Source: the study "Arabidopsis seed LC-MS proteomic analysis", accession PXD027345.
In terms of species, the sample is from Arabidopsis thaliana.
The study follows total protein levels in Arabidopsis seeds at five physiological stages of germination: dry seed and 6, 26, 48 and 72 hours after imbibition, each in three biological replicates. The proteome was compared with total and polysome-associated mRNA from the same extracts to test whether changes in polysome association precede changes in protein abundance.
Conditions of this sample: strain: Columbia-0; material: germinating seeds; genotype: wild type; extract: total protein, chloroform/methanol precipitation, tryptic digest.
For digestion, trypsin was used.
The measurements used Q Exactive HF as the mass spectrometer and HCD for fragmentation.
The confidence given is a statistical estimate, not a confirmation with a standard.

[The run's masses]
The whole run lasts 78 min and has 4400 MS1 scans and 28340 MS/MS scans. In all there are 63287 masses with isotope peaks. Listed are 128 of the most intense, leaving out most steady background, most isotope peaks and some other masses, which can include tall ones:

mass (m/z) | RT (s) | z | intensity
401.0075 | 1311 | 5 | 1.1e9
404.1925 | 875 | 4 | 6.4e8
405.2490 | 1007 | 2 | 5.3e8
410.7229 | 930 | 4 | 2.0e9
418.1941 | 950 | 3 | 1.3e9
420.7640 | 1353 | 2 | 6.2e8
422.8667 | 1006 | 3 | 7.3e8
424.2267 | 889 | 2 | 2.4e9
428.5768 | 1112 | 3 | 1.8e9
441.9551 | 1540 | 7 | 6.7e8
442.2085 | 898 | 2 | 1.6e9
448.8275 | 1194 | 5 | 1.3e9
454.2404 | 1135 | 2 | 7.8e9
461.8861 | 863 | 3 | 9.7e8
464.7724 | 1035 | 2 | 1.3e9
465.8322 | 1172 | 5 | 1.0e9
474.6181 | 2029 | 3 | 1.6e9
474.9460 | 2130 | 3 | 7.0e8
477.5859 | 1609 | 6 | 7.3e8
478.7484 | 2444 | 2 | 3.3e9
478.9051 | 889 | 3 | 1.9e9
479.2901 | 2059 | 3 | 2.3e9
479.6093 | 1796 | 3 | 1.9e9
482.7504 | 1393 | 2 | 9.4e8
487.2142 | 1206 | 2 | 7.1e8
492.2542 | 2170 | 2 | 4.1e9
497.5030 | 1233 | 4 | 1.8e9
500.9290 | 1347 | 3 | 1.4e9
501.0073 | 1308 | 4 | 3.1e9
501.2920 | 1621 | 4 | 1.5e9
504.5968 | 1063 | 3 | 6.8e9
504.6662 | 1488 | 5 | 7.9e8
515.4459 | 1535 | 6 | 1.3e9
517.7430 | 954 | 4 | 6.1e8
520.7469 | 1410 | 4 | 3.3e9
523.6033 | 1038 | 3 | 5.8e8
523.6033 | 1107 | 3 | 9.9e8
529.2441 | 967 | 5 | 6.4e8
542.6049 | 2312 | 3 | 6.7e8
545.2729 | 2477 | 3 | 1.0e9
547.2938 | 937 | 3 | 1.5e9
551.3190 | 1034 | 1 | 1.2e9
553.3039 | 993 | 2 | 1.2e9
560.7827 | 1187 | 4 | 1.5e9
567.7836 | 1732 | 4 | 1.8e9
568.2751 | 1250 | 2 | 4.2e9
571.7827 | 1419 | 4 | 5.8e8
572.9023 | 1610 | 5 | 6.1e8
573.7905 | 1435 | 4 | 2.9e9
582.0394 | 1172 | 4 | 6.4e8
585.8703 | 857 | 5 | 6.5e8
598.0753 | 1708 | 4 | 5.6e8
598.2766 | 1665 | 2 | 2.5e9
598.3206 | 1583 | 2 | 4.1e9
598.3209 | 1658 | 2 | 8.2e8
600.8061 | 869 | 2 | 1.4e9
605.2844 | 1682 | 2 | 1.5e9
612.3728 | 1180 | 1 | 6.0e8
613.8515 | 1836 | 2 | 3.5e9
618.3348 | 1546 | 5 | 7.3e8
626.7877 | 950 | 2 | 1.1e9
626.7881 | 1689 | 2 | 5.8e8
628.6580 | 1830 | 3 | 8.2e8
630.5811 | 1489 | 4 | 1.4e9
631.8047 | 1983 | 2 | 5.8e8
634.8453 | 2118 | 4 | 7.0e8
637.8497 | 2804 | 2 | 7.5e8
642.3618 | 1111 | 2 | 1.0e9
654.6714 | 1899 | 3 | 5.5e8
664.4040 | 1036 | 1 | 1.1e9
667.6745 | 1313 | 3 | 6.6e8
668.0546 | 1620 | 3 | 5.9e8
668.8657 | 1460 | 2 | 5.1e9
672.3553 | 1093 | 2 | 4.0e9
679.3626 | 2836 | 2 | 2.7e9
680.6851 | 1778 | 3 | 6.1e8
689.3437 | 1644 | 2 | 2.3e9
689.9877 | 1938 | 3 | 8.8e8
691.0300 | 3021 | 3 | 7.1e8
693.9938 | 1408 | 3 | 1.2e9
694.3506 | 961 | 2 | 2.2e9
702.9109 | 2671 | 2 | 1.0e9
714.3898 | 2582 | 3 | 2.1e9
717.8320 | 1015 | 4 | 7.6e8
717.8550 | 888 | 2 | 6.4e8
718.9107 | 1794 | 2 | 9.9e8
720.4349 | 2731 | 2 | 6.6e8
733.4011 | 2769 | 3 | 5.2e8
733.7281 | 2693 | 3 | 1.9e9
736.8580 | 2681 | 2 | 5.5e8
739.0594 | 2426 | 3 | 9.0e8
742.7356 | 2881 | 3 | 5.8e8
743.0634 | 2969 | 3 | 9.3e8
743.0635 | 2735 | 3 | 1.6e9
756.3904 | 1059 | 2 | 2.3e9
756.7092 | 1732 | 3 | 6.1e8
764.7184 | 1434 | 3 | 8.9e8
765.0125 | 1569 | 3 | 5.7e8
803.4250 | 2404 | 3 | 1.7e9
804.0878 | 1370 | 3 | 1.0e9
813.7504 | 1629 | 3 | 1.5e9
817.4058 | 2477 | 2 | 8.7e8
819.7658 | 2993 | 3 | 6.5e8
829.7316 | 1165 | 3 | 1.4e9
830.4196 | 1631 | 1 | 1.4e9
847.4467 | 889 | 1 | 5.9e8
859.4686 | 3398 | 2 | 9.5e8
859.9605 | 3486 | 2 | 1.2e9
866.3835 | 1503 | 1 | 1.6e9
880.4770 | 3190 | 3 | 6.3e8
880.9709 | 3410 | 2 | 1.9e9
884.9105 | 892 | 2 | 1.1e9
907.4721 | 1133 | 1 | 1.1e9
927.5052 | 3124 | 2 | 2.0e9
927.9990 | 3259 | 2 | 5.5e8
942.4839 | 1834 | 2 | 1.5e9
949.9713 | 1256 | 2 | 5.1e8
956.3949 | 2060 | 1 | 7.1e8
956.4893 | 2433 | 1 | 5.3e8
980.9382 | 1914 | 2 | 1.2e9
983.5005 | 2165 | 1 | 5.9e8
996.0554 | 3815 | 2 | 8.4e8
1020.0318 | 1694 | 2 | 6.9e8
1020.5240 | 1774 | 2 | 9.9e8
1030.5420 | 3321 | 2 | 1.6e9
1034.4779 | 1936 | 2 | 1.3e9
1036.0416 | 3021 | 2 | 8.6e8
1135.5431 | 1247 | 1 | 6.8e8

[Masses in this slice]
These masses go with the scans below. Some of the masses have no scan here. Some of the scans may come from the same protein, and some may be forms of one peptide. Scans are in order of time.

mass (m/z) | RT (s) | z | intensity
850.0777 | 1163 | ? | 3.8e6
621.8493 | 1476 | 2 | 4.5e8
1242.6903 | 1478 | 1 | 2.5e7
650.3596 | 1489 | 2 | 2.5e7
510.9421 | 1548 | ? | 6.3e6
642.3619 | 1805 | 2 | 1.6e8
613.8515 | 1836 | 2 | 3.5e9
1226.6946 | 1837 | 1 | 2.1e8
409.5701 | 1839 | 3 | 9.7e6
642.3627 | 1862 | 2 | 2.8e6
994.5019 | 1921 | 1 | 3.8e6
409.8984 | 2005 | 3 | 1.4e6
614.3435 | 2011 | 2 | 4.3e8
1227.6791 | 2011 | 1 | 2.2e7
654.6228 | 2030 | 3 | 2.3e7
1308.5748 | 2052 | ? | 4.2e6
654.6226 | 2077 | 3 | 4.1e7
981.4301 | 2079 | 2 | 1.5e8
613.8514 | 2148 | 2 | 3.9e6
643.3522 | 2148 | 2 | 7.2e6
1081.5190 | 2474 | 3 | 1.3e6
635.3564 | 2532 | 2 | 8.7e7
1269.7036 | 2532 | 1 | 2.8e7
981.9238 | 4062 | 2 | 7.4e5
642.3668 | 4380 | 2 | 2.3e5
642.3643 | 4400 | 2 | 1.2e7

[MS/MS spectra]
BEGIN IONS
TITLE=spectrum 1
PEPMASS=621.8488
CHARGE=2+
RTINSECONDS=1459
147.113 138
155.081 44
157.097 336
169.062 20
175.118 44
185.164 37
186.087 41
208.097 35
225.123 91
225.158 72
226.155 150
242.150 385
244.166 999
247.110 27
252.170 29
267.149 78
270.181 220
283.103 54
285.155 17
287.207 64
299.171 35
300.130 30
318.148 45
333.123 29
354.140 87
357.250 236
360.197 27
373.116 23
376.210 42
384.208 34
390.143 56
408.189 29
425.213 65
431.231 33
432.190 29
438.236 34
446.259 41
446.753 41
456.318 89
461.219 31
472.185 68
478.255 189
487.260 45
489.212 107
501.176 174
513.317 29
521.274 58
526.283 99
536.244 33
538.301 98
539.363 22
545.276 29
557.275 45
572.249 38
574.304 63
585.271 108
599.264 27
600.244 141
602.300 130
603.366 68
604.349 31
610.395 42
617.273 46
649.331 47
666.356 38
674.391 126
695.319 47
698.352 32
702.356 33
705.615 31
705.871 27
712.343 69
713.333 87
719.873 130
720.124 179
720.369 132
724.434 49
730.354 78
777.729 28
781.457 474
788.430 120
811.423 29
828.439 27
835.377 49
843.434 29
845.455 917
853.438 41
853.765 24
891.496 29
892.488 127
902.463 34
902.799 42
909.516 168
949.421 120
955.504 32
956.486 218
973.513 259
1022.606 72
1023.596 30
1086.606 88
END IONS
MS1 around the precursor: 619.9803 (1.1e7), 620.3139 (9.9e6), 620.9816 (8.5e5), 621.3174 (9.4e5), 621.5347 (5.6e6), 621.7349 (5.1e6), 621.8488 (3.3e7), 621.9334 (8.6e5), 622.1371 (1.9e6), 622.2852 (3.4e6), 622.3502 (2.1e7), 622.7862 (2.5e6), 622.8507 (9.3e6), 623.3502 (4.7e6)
Explained peaks: 147.11 (y1) | 157.10 (b2) | 186.09 (int(QG)) | 226.16 (y2-H2O) | 242.15 (int(LQ)) | 244.17 (y2) | 247.11 (int(M[+15.9949]V)) | 252.17 (b3-H2O) | 270.18 (b3) | 299.17 (int(LQG)) | 300.13 (int(QGN)) | 318.15 (int(AM[+15.9949]V)) | 333.12 (int(NAM[+15.9949])) | 357.25 (y3) | 360.20 (int(M[+15.9949]VL)) | 390.14 (int(GNAM[+15.9949])) | 431.23 (int(AM[+15.9949]VL)) | 432.19 (int(NAM[+15.9949]V)) | 438.24 (b5-NH3) | 456.32 (y4) | 487.26 (y9^2) | 610.40 (y6-CH4SO) | 674.39 (y6) | 724.43 (y7-CH4SO) | 781.46 (y8-CH4SO) | 788.43 (y7) | 845.46 (y8) | 909.52 (y9-CH4SO) | 956.49 (y9-NH3) | 973.51 (y9) | 1086.61 (y10)
Shortlist:
1) GVLQGNAM[+15.9949]VLPK (prob. 0.99)
From: 12S seed storage protein CRC (CRC, Q96318)

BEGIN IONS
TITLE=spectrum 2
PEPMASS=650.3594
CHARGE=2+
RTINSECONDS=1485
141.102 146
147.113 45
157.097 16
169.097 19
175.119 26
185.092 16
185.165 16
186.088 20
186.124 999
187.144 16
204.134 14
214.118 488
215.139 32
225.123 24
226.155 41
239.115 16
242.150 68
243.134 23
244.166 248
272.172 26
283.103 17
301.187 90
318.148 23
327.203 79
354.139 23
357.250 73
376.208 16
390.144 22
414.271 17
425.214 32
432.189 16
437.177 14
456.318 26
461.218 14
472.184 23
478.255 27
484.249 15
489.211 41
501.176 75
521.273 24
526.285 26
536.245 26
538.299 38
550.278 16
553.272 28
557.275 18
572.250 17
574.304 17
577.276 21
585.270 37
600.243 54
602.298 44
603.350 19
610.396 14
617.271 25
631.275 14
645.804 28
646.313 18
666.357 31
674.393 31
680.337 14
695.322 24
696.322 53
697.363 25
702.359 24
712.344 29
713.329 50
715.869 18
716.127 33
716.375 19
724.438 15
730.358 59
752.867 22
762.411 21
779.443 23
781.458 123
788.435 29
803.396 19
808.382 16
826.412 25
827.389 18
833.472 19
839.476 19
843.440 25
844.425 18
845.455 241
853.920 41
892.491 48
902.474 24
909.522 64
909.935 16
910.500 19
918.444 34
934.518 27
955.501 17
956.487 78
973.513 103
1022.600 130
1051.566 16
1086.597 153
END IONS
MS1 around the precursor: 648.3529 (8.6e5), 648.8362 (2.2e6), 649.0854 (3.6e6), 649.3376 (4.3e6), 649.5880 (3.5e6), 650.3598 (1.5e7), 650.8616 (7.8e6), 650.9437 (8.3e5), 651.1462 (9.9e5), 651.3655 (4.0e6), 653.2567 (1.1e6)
Relative to scan 1, the neutral mass is about 57.02 Da heavier. Shared peaks include that scan's y2, y3, y4, y6, y7, y8, y9 and y10. Shifted by that mass: that scan's b2 to 214.12, b3 to 327.20.
Explained peaks: 147.11 (y1) | 186.09 (int(QG)) | 186.12 (a2) | 214.12 (b2) | 226.16 (y2-H2O) | 242.15 (int(LQ)) | 244.17 (y2) | 318.15 (int(AM[+15.9949]V)) | 327.20 (b3) | 357.25 (y3) | 390.14 (int(GNAM[+15.9949])) | 432.19 (int(NAM[+15.9949]V)) | 456.32 (y4) | 603.35 (y5) | 610.40 (y6-CH4SO) | 674.39 (y6) | 680.34 (b7-NH3) | 697.36 (b7) | 724.44 (y7-CH4SO) | 781.46 (y8-CH4SO) | 788.44 (y7) | 845.46 (y8) | 956.49 (y9-NH3) | 973.51 (y9) | 1022.60 (y10-CH4SO) | 1086.60 (y10)
Shortlist:
1) [+57.0215]-GVLQGNAM[+15.9949]VLPK (prob. 0.70)
From: 12S seed storage protein CRC (CRC, Q96318), if the peptide is right

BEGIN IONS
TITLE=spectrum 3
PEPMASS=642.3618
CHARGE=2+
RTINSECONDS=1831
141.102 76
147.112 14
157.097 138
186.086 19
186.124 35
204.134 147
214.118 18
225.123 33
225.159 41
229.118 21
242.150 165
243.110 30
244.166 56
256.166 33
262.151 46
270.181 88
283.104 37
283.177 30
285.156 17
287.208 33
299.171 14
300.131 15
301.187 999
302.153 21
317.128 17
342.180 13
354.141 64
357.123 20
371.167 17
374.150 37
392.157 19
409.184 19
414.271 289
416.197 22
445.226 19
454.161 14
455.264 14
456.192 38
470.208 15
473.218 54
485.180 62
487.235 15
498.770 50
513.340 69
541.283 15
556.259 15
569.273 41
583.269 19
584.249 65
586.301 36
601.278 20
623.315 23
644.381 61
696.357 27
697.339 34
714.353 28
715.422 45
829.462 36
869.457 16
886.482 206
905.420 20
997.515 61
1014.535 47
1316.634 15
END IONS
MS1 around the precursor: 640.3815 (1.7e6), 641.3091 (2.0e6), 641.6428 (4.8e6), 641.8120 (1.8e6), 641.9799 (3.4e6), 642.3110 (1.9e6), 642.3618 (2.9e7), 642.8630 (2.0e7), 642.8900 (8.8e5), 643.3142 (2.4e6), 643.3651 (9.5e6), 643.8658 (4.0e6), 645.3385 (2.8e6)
Explained peaks: none made
Shortlist: not identified

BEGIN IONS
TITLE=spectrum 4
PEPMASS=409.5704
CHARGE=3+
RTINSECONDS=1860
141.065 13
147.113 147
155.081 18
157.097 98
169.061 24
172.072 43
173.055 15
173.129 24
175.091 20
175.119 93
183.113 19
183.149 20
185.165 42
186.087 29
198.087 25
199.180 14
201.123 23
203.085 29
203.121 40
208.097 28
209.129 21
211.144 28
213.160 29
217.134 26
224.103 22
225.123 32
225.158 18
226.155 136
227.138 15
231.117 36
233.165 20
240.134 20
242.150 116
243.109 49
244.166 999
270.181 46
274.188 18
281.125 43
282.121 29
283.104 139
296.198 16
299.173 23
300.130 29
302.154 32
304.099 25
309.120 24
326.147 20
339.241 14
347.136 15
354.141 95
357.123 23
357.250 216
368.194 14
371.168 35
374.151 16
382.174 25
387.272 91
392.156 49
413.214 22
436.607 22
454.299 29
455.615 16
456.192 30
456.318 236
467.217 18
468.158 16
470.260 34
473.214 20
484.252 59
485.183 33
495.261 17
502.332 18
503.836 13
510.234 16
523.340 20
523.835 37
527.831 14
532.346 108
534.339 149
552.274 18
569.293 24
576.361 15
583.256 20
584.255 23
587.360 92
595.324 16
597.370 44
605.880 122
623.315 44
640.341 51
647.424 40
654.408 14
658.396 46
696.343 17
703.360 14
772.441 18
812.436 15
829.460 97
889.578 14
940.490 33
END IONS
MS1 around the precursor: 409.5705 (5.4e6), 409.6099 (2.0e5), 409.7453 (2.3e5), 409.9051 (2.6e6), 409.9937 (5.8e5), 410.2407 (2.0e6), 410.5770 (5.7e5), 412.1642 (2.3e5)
Relative to scan 1, the neutral mass is about 15.99 Da lighter. Recurring here: scan 1's b2, b3, y1, y2, y3 and y4. Shifted by that mass: that scan's y6 to 658.40, y7 to 772.44, y8 to 829.46.
Explained peaks: 147.11 (y1) | 157.10 (b2) | 172.07 (int(GN)) | 175.09 (int(AM-CO)) | 183.15 (int(LP-CO)) | 185.17 (int(VL-CO)) | 186.09 (int(QG)) | 203.09 (int(AM)) | 203.12 (int(MV-CO)) | 211.14 (int(LP)) | 213.16 (int(VL)) | 226.16 (y2-H2O) | 227.14 (y2-NH3) | 231.12 (int(MV)) | 242.15 (int(LQ)) | 243.11 (int(GNA)) | 244.17 (y2) | 270.18 (b3) | 299.17 (int(LQG)) | 300.13 (int(QGN)) | 302.15 (int(AMV)) | 339.24 (y3-H2O) | 357.25 (y3) | 371.17 (int(QGNA)) | 374.15 (int(GNAM)) | 413.21 (int(LQGN)) | 456.32 (y4) | 552.27 (b6-NH3) | 587.36 (y5) | 623.32 (b7-NH3) | 640.34 (b7) | 658.40 (y6) | 772.44 (y7) | 812.44 (y8-NH3) | 829.46 (y8) | 940.49 (y9-NH3)
Shortlist:
1) GVLQGNAMVLPK (prob. 0.99)
From: 12S seed storage protein CRC (CRC, Q96318)

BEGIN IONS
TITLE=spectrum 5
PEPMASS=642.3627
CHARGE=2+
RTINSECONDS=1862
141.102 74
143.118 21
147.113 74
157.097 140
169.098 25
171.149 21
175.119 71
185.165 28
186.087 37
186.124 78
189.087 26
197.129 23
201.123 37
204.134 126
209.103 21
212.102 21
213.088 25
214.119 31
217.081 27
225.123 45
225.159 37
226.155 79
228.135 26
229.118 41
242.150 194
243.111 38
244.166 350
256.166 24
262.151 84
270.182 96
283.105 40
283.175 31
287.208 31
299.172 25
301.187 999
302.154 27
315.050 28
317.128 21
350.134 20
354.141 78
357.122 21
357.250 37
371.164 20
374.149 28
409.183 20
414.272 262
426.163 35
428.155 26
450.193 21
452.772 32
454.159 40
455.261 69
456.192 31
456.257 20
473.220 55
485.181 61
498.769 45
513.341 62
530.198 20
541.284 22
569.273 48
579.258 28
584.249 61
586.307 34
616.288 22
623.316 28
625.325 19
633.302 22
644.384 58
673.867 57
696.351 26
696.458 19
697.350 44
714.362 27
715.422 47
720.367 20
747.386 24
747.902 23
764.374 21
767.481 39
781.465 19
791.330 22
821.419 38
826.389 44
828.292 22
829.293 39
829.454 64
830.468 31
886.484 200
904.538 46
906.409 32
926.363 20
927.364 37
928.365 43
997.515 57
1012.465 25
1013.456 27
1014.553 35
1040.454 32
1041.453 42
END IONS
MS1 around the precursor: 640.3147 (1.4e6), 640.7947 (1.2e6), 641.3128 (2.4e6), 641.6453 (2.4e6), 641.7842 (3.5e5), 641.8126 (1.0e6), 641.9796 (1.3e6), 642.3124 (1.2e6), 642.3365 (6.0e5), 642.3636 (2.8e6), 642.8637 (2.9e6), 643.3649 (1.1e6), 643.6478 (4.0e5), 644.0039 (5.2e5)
Against scan 4, the neutral mass is about 57.02 Da heavier. Shared peaks include that scan's b2 and b3. Moved by the same mass: scan 4's y1 to 204.13, y2 to 301.19, y3 to 414.27, y4 to 513.34, y5 to 644.38.
Explained peaks: 157.10 (b2) | 186.12 (y1-H2O) | 204.13 (y1) | 243.11 (int(GNA)) | 270.18 (b3) | 283.18 (y2-H2O) | 299.17 (int(LQG)) | 301.19 (y2) | 302.15 (int(AMV)) | 317.13 (int(NAM)) | 374.15 (int(GNAM)) | 414.27 (y3) | 455.26 (b5) | 513.34 (y4) | 623.32 (b7-NH3) | 644.38 (y5) | 715.42 (y6) | 829.45 (y7) | 886.48 (y8) | 997.52 (y9-NH3)
Shortlist:
1) GVLQGNAMVLPK[+57.0215] (prob. 0.75)
From: 12S seed storage protein CRC (CRC, Q96318), if the peptide is right

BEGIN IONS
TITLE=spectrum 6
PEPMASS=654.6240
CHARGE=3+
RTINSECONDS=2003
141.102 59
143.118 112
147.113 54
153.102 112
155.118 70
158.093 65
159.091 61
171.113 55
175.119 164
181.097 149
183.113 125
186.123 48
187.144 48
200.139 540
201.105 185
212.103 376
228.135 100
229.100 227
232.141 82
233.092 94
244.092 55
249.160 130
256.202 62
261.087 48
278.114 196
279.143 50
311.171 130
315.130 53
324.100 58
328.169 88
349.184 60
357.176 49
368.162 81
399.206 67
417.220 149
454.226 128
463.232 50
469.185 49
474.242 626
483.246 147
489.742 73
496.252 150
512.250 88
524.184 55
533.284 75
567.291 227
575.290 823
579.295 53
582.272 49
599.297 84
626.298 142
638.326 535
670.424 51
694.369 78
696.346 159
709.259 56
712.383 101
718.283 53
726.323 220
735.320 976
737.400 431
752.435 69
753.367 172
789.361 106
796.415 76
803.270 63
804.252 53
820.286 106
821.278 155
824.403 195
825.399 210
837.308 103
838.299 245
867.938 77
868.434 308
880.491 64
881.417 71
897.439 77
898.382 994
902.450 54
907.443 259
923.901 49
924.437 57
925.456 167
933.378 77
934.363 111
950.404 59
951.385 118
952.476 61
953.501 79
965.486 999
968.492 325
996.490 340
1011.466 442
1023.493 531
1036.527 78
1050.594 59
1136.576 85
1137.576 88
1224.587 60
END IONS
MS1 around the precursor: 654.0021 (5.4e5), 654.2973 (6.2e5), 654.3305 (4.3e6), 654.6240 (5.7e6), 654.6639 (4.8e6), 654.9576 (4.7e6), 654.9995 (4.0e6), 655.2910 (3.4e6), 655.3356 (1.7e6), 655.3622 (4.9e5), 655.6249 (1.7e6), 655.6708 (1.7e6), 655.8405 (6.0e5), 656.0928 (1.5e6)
Explained peaks: 158.09 (y1-NH3) | 175.12 (y1) | 232.14 (y2) | 261.09 (b2-NH3) | 278.11 (b2) | 279.14 (y6-H2O^2) | 315.13 (int(ANE)) | 357.18 (int(NEI)) | 368.16 (y7^2) | 417.22 (y4) | 474.24 (y5) | 524.18 (b4) | 575.29 (y6) | 709.26 (b6) | 735.32 (y7) | 820.29 (b7-H2O) | 821.28 (b7-NH3) | 838.30 (b7) | 898.38 (y8) | 933.38 (b8-H2O) | 934.36 (b8-NH3) | 951.39 (b8) | 1011.47 (y9)
Shortlist:
1) YNMN[+0.9840]ANEILYC[+57.0215]TGGQGR (prob. 0.80)
2) YNMNAN[+0.9840]EILYC[+57.0215]TGGQGR (prob. 0.15)
Localization is not certain.
From: 12S seed storage protein CRC (CRC, Q96318)

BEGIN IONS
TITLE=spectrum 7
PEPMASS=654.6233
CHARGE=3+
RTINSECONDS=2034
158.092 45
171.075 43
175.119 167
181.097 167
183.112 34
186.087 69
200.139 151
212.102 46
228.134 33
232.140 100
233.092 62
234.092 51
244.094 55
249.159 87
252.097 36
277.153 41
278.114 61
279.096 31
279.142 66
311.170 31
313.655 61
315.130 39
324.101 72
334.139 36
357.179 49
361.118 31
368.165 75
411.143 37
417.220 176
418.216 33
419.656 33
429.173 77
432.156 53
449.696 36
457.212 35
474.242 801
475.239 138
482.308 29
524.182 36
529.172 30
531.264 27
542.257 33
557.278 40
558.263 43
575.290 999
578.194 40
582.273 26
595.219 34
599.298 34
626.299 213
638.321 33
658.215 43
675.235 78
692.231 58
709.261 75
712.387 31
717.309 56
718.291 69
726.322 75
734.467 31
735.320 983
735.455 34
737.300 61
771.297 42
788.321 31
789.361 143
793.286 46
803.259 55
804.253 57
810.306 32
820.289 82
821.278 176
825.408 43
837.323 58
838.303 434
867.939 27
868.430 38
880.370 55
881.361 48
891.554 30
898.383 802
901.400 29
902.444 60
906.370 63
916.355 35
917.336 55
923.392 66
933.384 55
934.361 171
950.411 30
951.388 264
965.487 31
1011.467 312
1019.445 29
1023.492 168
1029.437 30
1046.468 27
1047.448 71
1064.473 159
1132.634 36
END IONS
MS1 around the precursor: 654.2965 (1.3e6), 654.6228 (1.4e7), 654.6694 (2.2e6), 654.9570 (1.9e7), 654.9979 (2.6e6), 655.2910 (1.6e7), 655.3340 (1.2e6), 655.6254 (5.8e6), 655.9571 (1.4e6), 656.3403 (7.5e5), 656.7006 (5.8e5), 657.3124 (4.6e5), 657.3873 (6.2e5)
Explained peaks: 158.09 (y1-NH3) | 175.12 (y1) | 186.09 (int(NA)) | 232.14 (y2) | 244.09 (int(NE)) | 249.16 (int(LY-CO)) | 277.15 (int(LY)) | 279.10 (b2) | 279.14 (y6-H2O^2) | 315.13 (int(ANE)) | 324.10 (int(YC[+57.0215])) | 357.18 (int(NEI)) | 361.12 (int(N[+0.9840]MN)) | 368.17 (y7^2) | 417.22 (y4) | 429.17 (int(NANE)) | 432.16 (int(N[+0.9840]MNA)) | 449.70 (y8^2) | 457.21 (y5-NH3) | 474.24 (y5) | 524.18 (b4) | 557.28 (y6-H2O) | 558.26 (y6-NH3) | 575.29 (y6) | 578.19 (b5-NH3) | 595.22 (b5) | 692.23 (b6-NH3) | 709.26 (b6) | 717.31 (y7-H2O) | 718.29 (y7-NH3) | 735.32 (y7) | 810.31 (a7) | 820.29 (b7-H2O) | 821.28 (b7-NH3) | 838.30 (b7) | 880.37 (y8-H2O) | 881.36 (y8-NH3) | 898.38 (y8) | 923.39 (a8) | 933.38 (b8-H2O) | 934.36 (b8-NH3) | 951.39 (b8) | 1011.47 (y9) | 1046.47 (b9-H2O) | 1047.45 (b9-NH3) | 1064.47 (b9)
Shortlist:
1) YN[+0.9840]MNANEILYC[+57.0215]TGGQGR (prob. 0.60)
2) YNMN[+0.9840]ANEILYC[+57.0215]TGGQGR (prob. 0.40)
Localization is not certain.
From: 12S seed storage protein CRC (CRC, Q96318)

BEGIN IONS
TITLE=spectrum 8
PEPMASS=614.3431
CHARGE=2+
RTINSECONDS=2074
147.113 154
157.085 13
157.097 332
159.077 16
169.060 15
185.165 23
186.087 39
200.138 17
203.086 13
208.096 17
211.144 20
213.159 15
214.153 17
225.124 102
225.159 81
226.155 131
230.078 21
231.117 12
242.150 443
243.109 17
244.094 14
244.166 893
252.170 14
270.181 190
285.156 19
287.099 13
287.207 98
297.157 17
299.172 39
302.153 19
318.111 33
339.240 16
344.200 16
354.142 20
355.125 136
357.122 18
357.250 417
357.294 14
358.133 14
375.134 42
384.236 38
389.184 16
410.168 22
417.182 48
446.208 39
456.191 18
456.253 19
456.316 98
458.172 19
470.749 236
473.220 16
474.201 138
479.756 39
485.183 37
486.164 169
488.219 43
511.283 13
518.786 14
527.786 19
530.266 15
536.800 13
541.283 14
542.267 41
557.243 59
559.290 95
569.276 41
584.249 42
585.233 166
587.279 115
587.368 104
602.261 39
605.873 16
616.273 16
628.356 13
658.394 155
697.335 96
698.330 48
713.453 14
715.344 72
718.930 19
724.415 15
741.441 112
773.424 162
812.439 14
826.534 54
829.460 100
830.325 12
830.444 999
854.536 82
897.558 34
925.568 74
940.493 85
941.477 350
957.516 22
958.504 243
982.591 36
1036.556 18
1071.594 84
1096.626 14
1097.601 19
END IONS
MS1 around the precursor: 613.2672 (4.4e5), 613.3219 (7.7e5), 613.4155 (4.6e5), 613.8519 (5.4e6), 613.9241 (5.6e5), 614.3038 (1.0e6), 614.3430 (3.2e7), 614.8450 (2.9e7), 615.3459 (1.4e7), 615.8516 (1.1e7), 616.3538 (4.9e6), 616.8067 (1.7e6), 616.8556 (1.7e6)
Against scan 4, the neutral mass is about 0.98 Da heavier. Shared peaks include that scan's b2, b3, y1, y2, y3, y4 and y6. Shifted by that mass: that scan's y7 to 773.42, y8 to 830.44.
Explained peaks: 147.11 (y1) | 157.10 (b2) | 185.17 (int(VL-CO)) | 186.09 (int(QG)) | 203.09 (int(AM)) | 211.14 (int(LP)) | 213.16 (int(VL)) | 214.15 (int(LQ-CO)) | 226.16 (y2-H2O) | 231.12 (int(MV)) | 242.15 (int(LQ)) | 244.09 (int(GN[+0.9840]A)) | 244.17 (y2) | 252.17 (b3-H2O) | 270.18 (b3) | 299.17 (int(LQG)) | 302.15 (int(AMV)) | 318.11 (int(N[+0.9840]AM)) | 339.24 (y3-H2O) | 344.20 (int(MVL)) | 357.25 (y3) | 375.13 (int(GN[+0.9840]AM)) | 417.18 (int(N[+0.9840]AMV)) | 456.32 (y4) | 479.76 (y9^2) | 527.79 (y10-NH3^2) | 658.39 (y6) | 773.42 (y7) | 830.44 (y8) | 941.48 (y9-NH3) | 958.50 (y9) | 1071.59 (y10)
Shortlist:
1) GVLQGN[+0.9840]AMVLPK (prob. 0.99)
From: 12S seed storage protein CRC (CRC, Q96318)

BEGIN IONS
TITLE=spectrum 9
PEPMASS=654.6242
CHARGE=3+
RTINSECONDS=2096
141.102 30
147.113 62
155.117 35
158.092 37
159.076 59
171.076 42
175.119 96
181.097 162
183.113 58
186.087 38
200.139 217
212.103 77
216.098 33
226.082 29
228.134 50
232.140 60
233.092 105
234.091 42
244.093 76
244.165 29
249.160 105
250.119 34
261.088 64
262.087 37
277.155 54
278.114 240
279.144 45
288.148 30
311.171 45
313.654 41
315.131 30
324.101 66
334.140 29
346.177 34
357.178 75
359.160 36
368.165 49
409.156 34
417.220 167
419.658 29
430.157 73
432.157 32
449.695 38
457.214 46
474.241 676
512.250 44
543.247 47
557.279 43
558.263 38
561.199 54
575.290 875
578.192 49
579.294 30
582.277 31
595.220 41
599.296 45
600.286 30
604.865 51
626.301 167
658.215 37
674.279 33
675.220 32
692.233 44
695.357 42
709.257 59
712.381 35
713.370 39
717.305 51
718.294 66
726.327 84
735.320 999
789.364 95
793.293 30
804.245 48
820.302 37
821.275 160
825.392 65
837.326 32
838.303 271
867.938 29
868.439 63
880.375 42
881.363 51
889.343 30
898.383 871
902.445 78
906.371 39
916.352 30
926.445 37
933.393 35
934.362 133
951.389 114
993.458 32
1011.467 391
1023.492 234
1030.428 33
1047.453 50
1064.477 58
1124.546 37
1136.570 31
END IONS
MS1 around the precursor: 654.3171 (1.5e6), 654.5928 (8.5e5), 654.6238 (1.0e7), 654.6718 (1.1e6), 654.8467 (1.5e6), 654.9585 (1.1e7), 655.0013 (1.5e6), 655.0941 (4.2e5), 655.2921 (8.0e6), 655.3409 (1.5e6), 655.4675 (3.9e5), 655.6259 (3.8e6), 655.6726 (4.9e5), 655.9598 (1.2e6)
Explained peaks: 158.09 (y1-NH3) | 159.08 (int(TG)) | 175.12 (y1) | 186.09 (int(AN)) | 216.10 (int(TGG)) | 226.08 (int(NE-H2O)) | 232.14 (y2) | 234.09 (int(C[+57.0215]T-CO)) | 244.09 (int(NE)) | 249.16 (int(LY-CO)) | 250.12 (a2) | 261.09 (b2-NH3) | 262.09 (int(C[+57.0215]T)) | 277.16 (int(LY)) | 278.11 (b2) | 279.14 (y6-H2O^2) | 288.15 (y6^2) | 315.13 (int(ANE)) | 324.10 (int(YC[+57.0215])) | 357.18 (int(NEI)) | 359.16 (y7-H2O^2) | 368.17 (y7^2) | 409.16 (b3) | 417.22 (y4) | 430.16 (int(N[+0.9840]ANE)) | 432.16 (int(NMN[+0.9840]A)) | 449.70 (y8^2) | 457.21 (y5-NH3) | 474.24 (y5) | 557.28 (y6-H2O) | 558.26 (y6-NH3) | 575.29 (y6) | 578.19 (b5-NH3) | 595.22 (b5) | 692.23 (b6-NH3) | 709.26 (b6) | 717.31 (y7-H2O) | 718.29 (y7-NH3) | 735.32 (y7) | 821.28 (b7-NH3) | 838.30 (b7) | 880.38 (y8-H2O) | 881.36 (y8-NH3) | 898.38 (y8) | 934.36 (b8-NH3) | 951.39 (b8) | 993.46 (y9-H2O) | 1011.47 (y9) | 1047.45 (b9-NH3) | 1064.48 (b9) | 1124.55 (y10)
Shortlist:
1) YNMN[+0.9840]ANEILYC[+57.0215]TGGQGR (prob. 0.95)
From: 12S seed storage protein CRC (CRC, Q96318)

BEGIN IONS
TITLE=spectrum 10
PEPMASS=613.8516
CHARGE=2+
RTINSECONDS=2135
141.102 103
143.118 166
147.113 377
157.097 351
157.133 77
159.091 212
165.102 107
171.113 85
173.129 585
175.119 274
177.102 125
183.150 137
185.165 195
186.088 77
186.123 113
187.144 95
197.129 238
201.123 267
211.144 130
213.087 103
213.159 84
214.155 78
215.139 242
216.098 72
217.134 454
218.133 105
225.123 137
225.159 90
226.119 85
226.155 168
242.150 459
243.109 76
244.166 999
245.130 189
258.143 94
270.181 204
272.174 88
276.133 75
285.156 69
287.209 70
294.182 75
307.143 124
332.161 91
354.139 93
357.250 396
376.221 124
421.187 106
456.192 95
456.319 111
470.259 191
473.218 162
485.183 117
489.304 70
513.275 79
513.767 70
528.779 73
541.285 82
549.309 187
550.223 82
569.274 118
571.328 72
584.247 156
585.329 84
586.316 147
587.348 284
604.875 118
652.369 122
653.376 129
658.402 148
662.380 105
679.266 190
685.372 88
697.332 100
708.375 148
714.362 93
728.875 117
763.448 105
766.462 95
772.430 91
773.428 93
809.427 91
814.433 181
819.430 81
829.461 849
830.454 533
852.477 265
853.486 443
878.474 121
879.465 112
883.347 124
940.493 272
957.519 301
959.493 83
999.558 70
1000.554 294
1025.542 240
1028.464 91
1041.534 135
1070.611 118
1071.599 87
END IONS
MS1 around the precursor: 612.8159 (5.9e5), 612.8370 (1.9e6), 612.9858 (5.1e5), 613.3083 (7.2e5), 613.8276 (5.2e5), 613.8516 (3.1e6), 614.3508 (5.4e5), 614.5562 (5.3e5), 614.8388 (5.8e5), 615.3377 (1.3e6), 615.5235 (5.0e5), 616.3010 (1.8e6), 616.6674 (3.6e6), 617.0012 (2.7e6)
Same neutral mass as scan 4, at another charge, but 5 min later. Shared peaks include that scan's b2, b3, y1, y2, y3, y4, y6 and y8.
Explained peaks: 147.11 (y1) | 157.10 (b2) | 226.16 (y2-H2O) | 243.11 (int(GNA)) | 244.17 (y2) | 270.18 (b3) | 357.25 (y3) | 456.32 (y4) | 658.40 (y6) | 829.46 (y8) | 940.49 (y9-NH3) | 957.52 (y9) | 1070.61 (y10)
Shortlist:
1) GVLQGNAMVLPK (prob. 0.99)
From: 12S seed storage protein CRC (CRC, Q96318)

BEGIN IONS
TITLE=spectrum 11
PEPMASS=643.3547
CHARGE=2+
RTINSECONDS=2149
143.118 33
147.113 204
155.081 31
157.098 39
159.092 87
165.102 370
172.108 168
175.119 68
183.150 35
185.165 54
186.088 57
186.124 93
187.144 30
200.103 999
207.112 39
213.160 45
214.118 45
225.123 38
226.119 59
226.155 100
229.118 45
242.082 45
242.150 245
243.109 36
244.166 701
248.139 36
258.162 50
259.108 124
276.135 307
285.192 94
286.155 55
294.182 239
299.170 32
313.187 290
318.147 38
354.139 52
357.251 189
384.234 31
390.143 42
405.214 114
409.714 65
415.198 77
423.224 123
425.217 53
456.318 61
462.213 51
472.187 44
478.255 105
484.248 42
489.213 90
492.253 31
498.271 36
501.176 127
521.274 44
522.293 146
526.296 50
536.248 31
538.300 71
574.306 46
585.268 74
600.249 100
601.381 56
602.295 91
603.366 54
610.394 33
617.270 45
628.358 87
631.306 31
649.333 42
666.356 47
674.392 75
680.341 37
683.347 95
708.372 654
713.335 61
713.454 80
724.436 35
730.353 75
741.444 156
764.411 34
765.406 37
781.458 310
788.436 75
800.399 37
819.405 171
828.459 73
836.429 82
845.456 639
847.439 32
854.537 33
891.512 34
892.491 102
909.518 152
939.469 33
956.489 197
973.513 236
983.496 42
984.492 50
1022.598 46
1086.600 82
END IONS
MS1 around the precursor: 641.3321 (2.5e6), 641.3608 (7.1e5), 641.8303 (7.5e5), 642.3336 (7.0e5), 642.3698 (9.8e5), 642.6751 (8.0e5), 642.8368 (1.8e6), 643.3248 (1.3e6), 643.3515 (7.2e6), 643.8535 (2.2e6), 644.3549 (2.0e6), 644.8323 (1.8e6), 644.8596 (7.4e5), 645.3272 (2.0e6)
Compared with scan 1, this peptide measures about 43.01 Da heavier. Shared peaks include that scan's y2, y3, y4, y6, y7, y8, y9 and y10. Shifted by that mass: that scan's b2 to 200.10, b3 to 313.19.
Explained peaks: 147.11 (y1) | 172.11 (a2) | 200.10 (b2) | 226.16 (y2-H2O) | 243.11 (int(GNA)) | 244.17 (y2) | 285.19 (a3) | 299.17 (int(LQG)) | 313.19 (b3) | 318.15 (int(AM[+15.9949]V)) | 357.25 (y3) | 390.14 (int(GNAM[+15.9949])) | 456.32 (y4) | 498.27 (b5) | 610.39 (y6-CH4SO) | 674.39 (y6) | 683.35 (b7) | 724.44 (y7-CH4SO) | 781.46 (y8-CH4SO) | 788.44 (y7) | 845.46 (y8) | 909.52 (y9-CH4SO) | 956.49 (y9-NH3) | 973.51 (y9) | 1022.60 (y10-CH4SO) | 1086.60 (y10)
Shortlist:
1) [+43.0058]-GVLQGNAM[+15.9949]VLPK (prob. 0.85)
From: 12S seed storage protein CRC (CRC, Q96318)

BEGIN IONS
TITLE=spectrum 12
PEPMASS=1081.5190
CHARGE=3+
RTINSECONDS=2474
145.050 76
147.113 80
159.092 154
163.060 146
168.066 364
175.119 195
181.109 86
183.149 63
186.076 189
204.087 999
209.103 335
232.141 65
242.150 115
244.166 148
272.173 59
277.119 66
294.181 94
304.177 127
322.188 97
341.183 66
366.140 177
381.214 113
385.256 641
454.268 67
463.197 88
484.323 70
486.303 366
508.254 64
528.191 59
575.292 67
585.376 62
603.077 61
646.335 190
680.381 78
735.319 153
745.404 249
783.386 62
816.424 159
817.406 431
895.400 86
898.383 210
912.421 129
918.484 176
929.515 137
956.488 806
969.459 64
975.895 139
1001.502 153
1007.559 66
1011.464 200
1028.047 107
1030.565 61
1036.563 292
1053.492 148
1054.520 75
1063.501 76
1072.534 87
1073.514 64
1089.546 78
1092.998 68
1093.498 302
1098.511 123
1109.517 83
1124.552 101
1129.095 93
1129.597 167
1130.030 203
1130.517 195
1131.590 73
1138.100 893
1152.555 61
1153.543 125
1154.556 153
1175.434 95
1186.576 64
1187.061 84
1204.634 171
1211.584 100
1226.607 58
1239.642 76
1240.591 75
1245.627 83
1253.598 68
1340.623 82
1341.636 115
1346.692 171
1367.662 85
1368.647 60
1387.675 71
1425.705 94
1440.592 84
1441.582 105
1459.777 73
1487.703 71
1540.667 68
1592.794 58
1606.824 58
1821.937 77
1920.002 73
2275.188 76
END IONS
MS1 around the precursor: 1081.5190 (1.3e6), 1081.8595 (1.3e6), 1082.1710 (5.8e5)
Explained peaks: 175.12 (y1) | 232.14 (y2) | 381.21 (b4-NH3) | 575.29 (y6) | 735.32 (y7) | 898.38 (y8) | 1011.46 (y9) | 1098.51 (y19-CH4SO^2) | 1124.55 (y10) | 1130.52 (y19^2) | 1187.06 (y20^2) | 1245.63 (b22-H2O^2) | 1253.60 (y11) | 1367.66 (y12)
Shortlist:
1) GVLQGNAMVLPK[+58.0055]YNM[+15.9949]NANEILYC[+57.0215]TGGQGR (prob. 0.35)
From: 12S seed storage protein CRC (CRC, Q96318), if the peptide is right

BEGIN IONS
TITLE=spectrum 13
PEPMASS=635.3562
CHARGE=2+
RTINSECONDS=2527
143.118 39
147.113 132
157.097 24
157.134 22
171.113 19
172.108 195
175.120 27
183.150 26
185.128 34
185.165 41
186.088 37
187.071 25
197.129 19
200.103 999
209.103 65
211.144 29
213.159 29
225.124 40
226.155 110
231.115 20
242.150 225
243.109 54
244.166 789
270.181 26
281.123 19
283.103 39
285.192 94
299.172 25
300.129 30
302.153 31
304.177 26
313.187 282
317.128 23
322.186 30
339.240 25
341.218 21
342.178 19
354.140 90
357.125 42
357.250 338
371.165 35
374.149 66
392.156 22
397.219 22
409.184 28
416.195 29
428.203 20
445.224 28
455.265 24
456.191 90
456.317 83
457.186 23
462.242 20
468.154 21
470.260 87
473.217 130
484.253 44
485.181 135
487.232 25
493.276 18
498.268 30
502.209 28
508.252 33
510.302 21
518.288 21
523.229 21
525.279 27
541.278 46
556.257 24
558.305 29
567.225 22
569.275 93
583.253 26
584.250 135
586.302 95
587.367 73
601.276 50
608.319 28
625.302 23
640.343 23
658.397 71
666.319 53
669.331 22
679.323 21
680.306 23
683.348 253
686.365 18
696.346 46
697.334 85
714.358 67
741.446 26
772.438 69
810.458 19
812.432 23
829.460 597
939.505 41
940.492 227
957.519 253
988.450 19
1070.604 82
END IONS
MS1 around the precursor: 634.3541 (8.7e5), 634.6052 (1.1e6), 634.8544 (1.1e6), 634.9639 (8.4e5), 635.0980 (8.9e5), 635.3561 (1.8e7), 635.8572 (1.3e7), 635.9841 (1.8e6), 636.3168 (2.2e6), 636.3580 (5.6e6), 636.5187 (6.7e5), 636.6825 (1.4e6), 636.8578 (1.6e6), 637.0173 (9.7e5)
Compared with scan 11, this peptide measures about 16.00 Da lighter. Recurring here: that scan's b2, b3, b5, b7, y1, y2, y3 and y4. Moved by the same mass: that scan's y6 to 658.40, y7 to 772.44, y8 to 829.46, y9 to 957.52, y10 to 1070.60.
Explained peaks: 147.11 (y1) | 172.11 (a2) | 183.15 (int(LP-CO)) | 185.17 (int(VL-CO)) | 186.09 (int(QG)) | 200.10 (b2) | 211.14 (int(LP)) | 213.16 (int(VL)) | 226.16 (y2-H2O) | 231.12 (int(MV)) | 242.15 (int(LQ)) | 243.11 (int(GNA)) | 244.17 (y2) | 285.19 (a3) | 299.17 (int(LQG)) | 300.13 (int(QGN)) | 302.15 (int(AMV)) | 313.19 (b3) | 317.13 (int(NAM)) | 339.24 (y3-H2O) | 341.22 (int(VLQ)) | 357.25 (y3) | 371.17 (int(QGNA)) | 374.15 (int(GNAM)) | 416.20 (int(NAMV)) | 456.32 (y4) | 498.27 (b5) | 658.40 (y6) | 666.32 (b7-NH3) | 683.35 (b7) | 772.44 (y7) | 812.43 (y8-NH3) | 829.46 (y8) | 940.49 (y9-NH3) | 957.52 (y9) | 1070.60 (y10)
Shortlist:
1) [+43.0058]-GVLQGNAMVLPK (prob. 0.85)
From: 12S seed storage protein CRC (CRC, Q96318)

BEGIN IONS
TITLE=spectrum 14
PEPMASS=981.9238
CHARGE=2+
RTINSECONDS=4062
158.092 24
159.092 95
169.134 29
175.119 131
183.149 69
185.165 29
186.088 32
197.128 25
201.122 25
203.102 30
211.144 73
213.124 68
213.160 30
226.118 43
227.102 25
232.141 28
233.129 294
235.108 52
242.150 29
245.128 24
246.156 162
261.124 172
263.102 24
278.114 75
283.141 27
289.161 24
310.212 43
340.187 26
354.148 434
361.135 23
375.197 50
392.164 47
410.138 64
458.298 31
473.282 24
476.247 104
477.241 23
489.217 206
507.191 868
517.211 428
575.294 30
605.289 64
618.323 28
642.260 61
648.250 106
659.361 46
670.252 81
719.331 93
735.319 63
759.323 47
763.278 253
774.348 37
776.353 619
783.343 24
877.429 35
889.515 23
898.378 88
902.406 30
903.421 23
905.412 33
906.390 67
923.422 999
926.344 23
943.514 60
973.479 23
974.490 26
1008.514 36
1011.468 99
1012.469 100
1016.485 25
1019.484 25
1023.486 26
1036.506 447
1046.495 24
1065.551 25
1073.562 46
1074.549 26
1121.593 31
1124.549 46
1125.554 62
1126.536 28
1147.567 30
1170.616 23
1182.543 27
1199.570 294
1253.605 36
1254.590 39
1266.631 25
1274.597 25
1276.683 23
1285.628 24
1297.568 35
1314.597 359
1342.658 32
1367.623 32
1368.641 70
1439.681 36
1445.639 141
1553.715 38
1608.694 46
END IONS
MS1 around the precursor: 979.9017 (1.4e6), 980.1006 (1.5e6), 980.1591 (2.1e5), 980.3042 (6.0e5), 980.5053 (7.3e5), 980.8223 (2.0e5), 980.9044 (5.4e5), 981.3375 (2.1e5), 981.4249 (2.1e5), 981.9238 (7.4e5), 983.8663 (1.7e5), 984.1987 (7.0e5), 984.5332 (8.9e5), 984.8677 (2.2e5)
Explained peaks: 158.09 (y1-NH3) | 175.12 (y1) | 232.14 (y2) | 410.14 (b3) | 575.29 (y6) | 735.32 (y7) | 898.38 (y8) | 1011.47 (y9) | 1012.47 (y9 isotope) | 1124.55 (y10) | 1125.55 (y10 isotope) | 1253.61 (y11) | 1368.64 (y12) | 1439.68 (y13) | 1553.72 (y14)
Shortlist:
1) YN[+0.9840]MNAN[+0.9840]EILYC[+57.0215]TGGQGR (prob. 0.45)
2) YNMN[+0.9840]AN[+0.9840]EILYC[+57.0215]TGGQGR (prob. 0.05)
3) YN[+0.9840]MN[+0.9840]ANEILYC[+57.0215]TGGQGR (prob. 0.05)
Localization is not certain.
From: 12S seed storage protein CRC (CRC, Q96318), if the peptide is right

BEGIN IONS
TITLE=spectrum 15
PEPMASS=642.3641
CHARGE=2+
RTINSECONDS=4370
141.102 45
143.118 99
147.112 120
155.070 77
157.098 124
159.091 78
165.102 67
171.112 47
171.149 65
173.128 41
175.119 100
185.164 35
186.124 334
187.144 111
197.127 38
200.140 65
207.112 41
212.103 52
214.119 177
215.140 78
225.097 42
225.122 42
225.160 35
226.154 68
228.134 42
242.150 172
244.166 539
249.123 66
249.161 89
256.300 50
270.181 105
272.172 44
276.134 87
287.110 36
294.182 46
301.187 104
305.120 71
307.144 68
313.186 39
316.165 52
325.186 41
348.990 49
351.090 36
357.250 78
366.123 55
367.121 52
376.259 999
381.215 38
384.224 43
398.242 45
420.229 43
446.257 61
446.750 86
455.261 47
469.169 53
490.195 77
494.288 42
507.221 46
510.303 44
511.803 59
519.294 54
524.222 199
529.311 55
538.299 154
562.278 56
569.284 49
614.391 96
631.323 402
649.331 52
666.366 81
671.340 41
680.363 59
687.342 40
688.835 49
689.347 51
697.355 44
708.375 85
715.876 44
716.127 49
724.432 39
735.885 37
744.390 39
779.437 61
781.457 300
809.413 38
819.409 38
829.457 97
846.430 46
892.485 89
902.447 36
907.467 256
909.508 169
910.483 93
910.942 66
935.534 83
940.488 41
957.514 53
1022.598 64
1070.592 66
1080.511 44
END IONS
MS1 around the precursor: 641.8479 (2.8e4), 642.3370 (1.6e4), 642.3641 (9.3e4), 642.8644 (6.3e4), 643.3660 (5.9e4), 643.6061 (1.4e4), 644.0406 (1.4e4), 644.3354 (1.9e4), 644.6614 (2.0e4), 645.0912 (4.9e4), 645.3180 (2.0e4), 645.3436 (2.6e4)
Relative to scan 4, this peptide measures about 57.02 Da heavier. Shared peaks include that scan's y1, y2, y3 and y8. Moved by the same mass: scan 4's b2 to 214.12, b7 to 697.36.
Explained peaks: 147.11 (y1) | 186.12 (a2) | 214.12 (b2) | 226.15 (y2-H2O) | 244.17 (y2) | 357.25 (y3) | 455.26 (b4) | 697.36 (b7) | 829.46 (y8) | 940.49 (y9-NH3) | 957.51 (y9) | 1070.59 (y10)
Shortlist:
1) [+57.0215]-GVLQGNAMVLPK (prob. 0.70)
From: 12S seed storage protein CRC (CRC, Q96318), if the peptide is right

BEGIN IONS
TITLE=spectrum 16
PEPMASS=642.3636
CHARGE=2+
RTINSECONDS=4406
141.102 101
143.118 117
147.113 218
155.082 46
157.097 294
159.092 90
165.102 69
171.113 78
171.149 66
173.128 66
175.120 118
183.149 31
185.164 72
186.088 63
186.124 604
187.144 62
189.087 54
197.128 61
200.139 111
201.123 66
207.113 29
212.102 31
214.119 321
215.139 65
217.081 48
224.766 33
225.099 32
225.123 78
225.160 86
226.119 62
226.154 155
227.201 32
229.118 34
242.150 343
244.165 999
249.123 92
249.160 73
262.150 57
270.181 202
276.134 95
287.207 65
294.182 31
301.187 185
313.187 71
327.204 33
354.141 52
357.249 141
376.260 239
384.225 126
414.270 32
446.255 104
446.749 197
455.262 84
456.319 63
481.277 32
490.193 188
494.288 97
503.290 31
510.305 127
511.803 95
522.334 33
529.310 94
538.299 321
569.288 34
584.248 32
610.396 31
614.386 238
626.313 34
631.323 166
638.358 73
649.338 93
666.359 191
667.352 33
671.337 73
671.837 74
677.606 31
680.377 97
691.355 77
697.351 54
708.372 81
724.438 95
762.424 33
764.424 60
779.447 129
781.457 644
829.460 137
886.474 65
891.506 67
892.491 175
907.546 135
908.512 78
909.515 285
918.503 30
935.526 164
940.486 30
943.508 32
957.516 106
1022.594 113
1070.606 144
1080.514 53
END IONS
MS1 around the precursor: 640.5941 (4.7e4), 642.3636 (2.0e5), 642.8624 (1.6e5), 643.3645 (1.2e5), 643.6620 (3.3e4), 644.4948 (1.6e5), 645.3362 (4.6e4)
Relative to scan 4, this peptide measures about 57.02 Da heavier. Recurring here: that scan's y1, y2, y3, y4 and y8. Shifted by that mass: scan 4's b2 to 214.12, b3 to 327.20.
Explained peaks: 147.11 (y1) | 186.12 (a2) | 214.12 (b2) | 226.15 (y2-H2O) | 244.17 (y2) | 327.20 (b3) | 357.25 (y3) | 455.26 (b4) | 456.32 (y4) | 829.46 (y8) | 940.49 (y9-NH3) | 957.52 (y9) | 1070.61 (y10)
Shortlist:
1) [+57.0215]-GVLQGNAMVLPK (prob. 0.70)
From: 12S seed storage protein CRC (CRC, Q96318), if the peptide is right

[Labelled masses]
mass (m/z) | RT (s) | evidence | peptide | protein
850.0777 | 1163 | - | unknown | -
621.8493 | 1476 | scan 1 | GVLQGNAM[+15.9949]VLPK | CRC
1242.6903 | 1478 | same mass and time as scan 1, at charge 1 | GVLQGNAM[+15.9949]VLPK | CRC
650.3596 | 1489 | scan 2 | [+57.0215]-GVLQGNAM[+15.9949]VLPK (uncertain) | CRC, if the peptide is right
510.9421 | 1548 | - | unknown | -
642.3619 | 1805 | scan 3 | unknown | -
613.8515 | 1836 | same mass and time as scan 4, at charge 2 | GVLQGNAMVLPK | CRC
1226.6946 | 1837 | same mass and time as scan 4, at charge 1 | GVLQGNAMVLPK | CRC
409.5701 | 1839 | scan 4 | GVLQGNAMVLPK | CRC
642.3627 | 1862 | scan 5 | GVLQGNAMVLPK[+57.0215] (uncertain) | CRC, if the peptide is right
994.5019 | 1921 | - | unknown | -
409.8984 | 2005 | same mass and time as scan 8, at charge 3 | GVLQGN[+0.9840]AMVLPK | CRC
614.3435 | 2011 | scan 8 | GVLQGN[+0.9840]AMVLPK | CRC
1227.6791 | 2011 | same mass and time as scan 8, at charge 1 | GVLQGN[+0.9840]AMVLPK | CRC
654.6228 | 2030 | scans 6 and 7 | YNMN[+0.9840]ANEILYC[+57.0215]TGGQGR (site uncertain) | CRC
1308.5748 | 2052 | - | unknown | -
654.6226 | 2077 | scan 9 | YNMN[+0.9840]ANEILYC[+57.0215]TGGQGR | CRC
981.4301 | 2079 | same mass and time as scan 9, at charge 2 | YNMN[+0.9840]ANEILYC[+57.0215]TGGQGR | CRC
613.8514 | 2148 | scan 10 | GVLQGNAMVLPK | CRC
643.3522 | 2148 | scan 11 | [+43.0058]-GVLQGNAM[+15.9949]VLPK | CRC
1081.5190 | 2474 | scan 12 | GVLQGNAMVLPK[+58.0055]YNM[+15.9949]NANEILYC[+57.0215]TGGQGR (only a guess) | CRC, if the peptide is right
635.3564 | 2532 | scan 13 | [+43.0058]-GVLQGNAMVLPK | CRC
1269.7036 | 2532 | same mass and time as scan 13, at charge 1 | [+43.0058]-GVLQGNAMVLPK | CRC
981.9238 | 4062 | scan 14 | YN[+0.9840]MNAN[+0.9840]EILYC[+57.0215]TGGQGR (only a guess) | CRC, if the peptide is right
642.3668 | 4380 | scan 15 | [+57.0215]-GVLQGNAMVLPK (uncertain) | CRC, if the peptide is right
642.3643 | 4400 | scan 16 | [+57.0215]-GVLQGNAMVLPK (uncertain) | CRC, if the peptide is right

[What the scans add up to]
- Scans 1, 4, 6, 7, 8, 9, 10, 11 and 13: 2 peptides of 12S seed storage protein CRC (CRC, Q96318). These scans cover residues 385-413 of its 524 residues. Scans 2, 5, 12, 14, 15 and 16 may belong here too.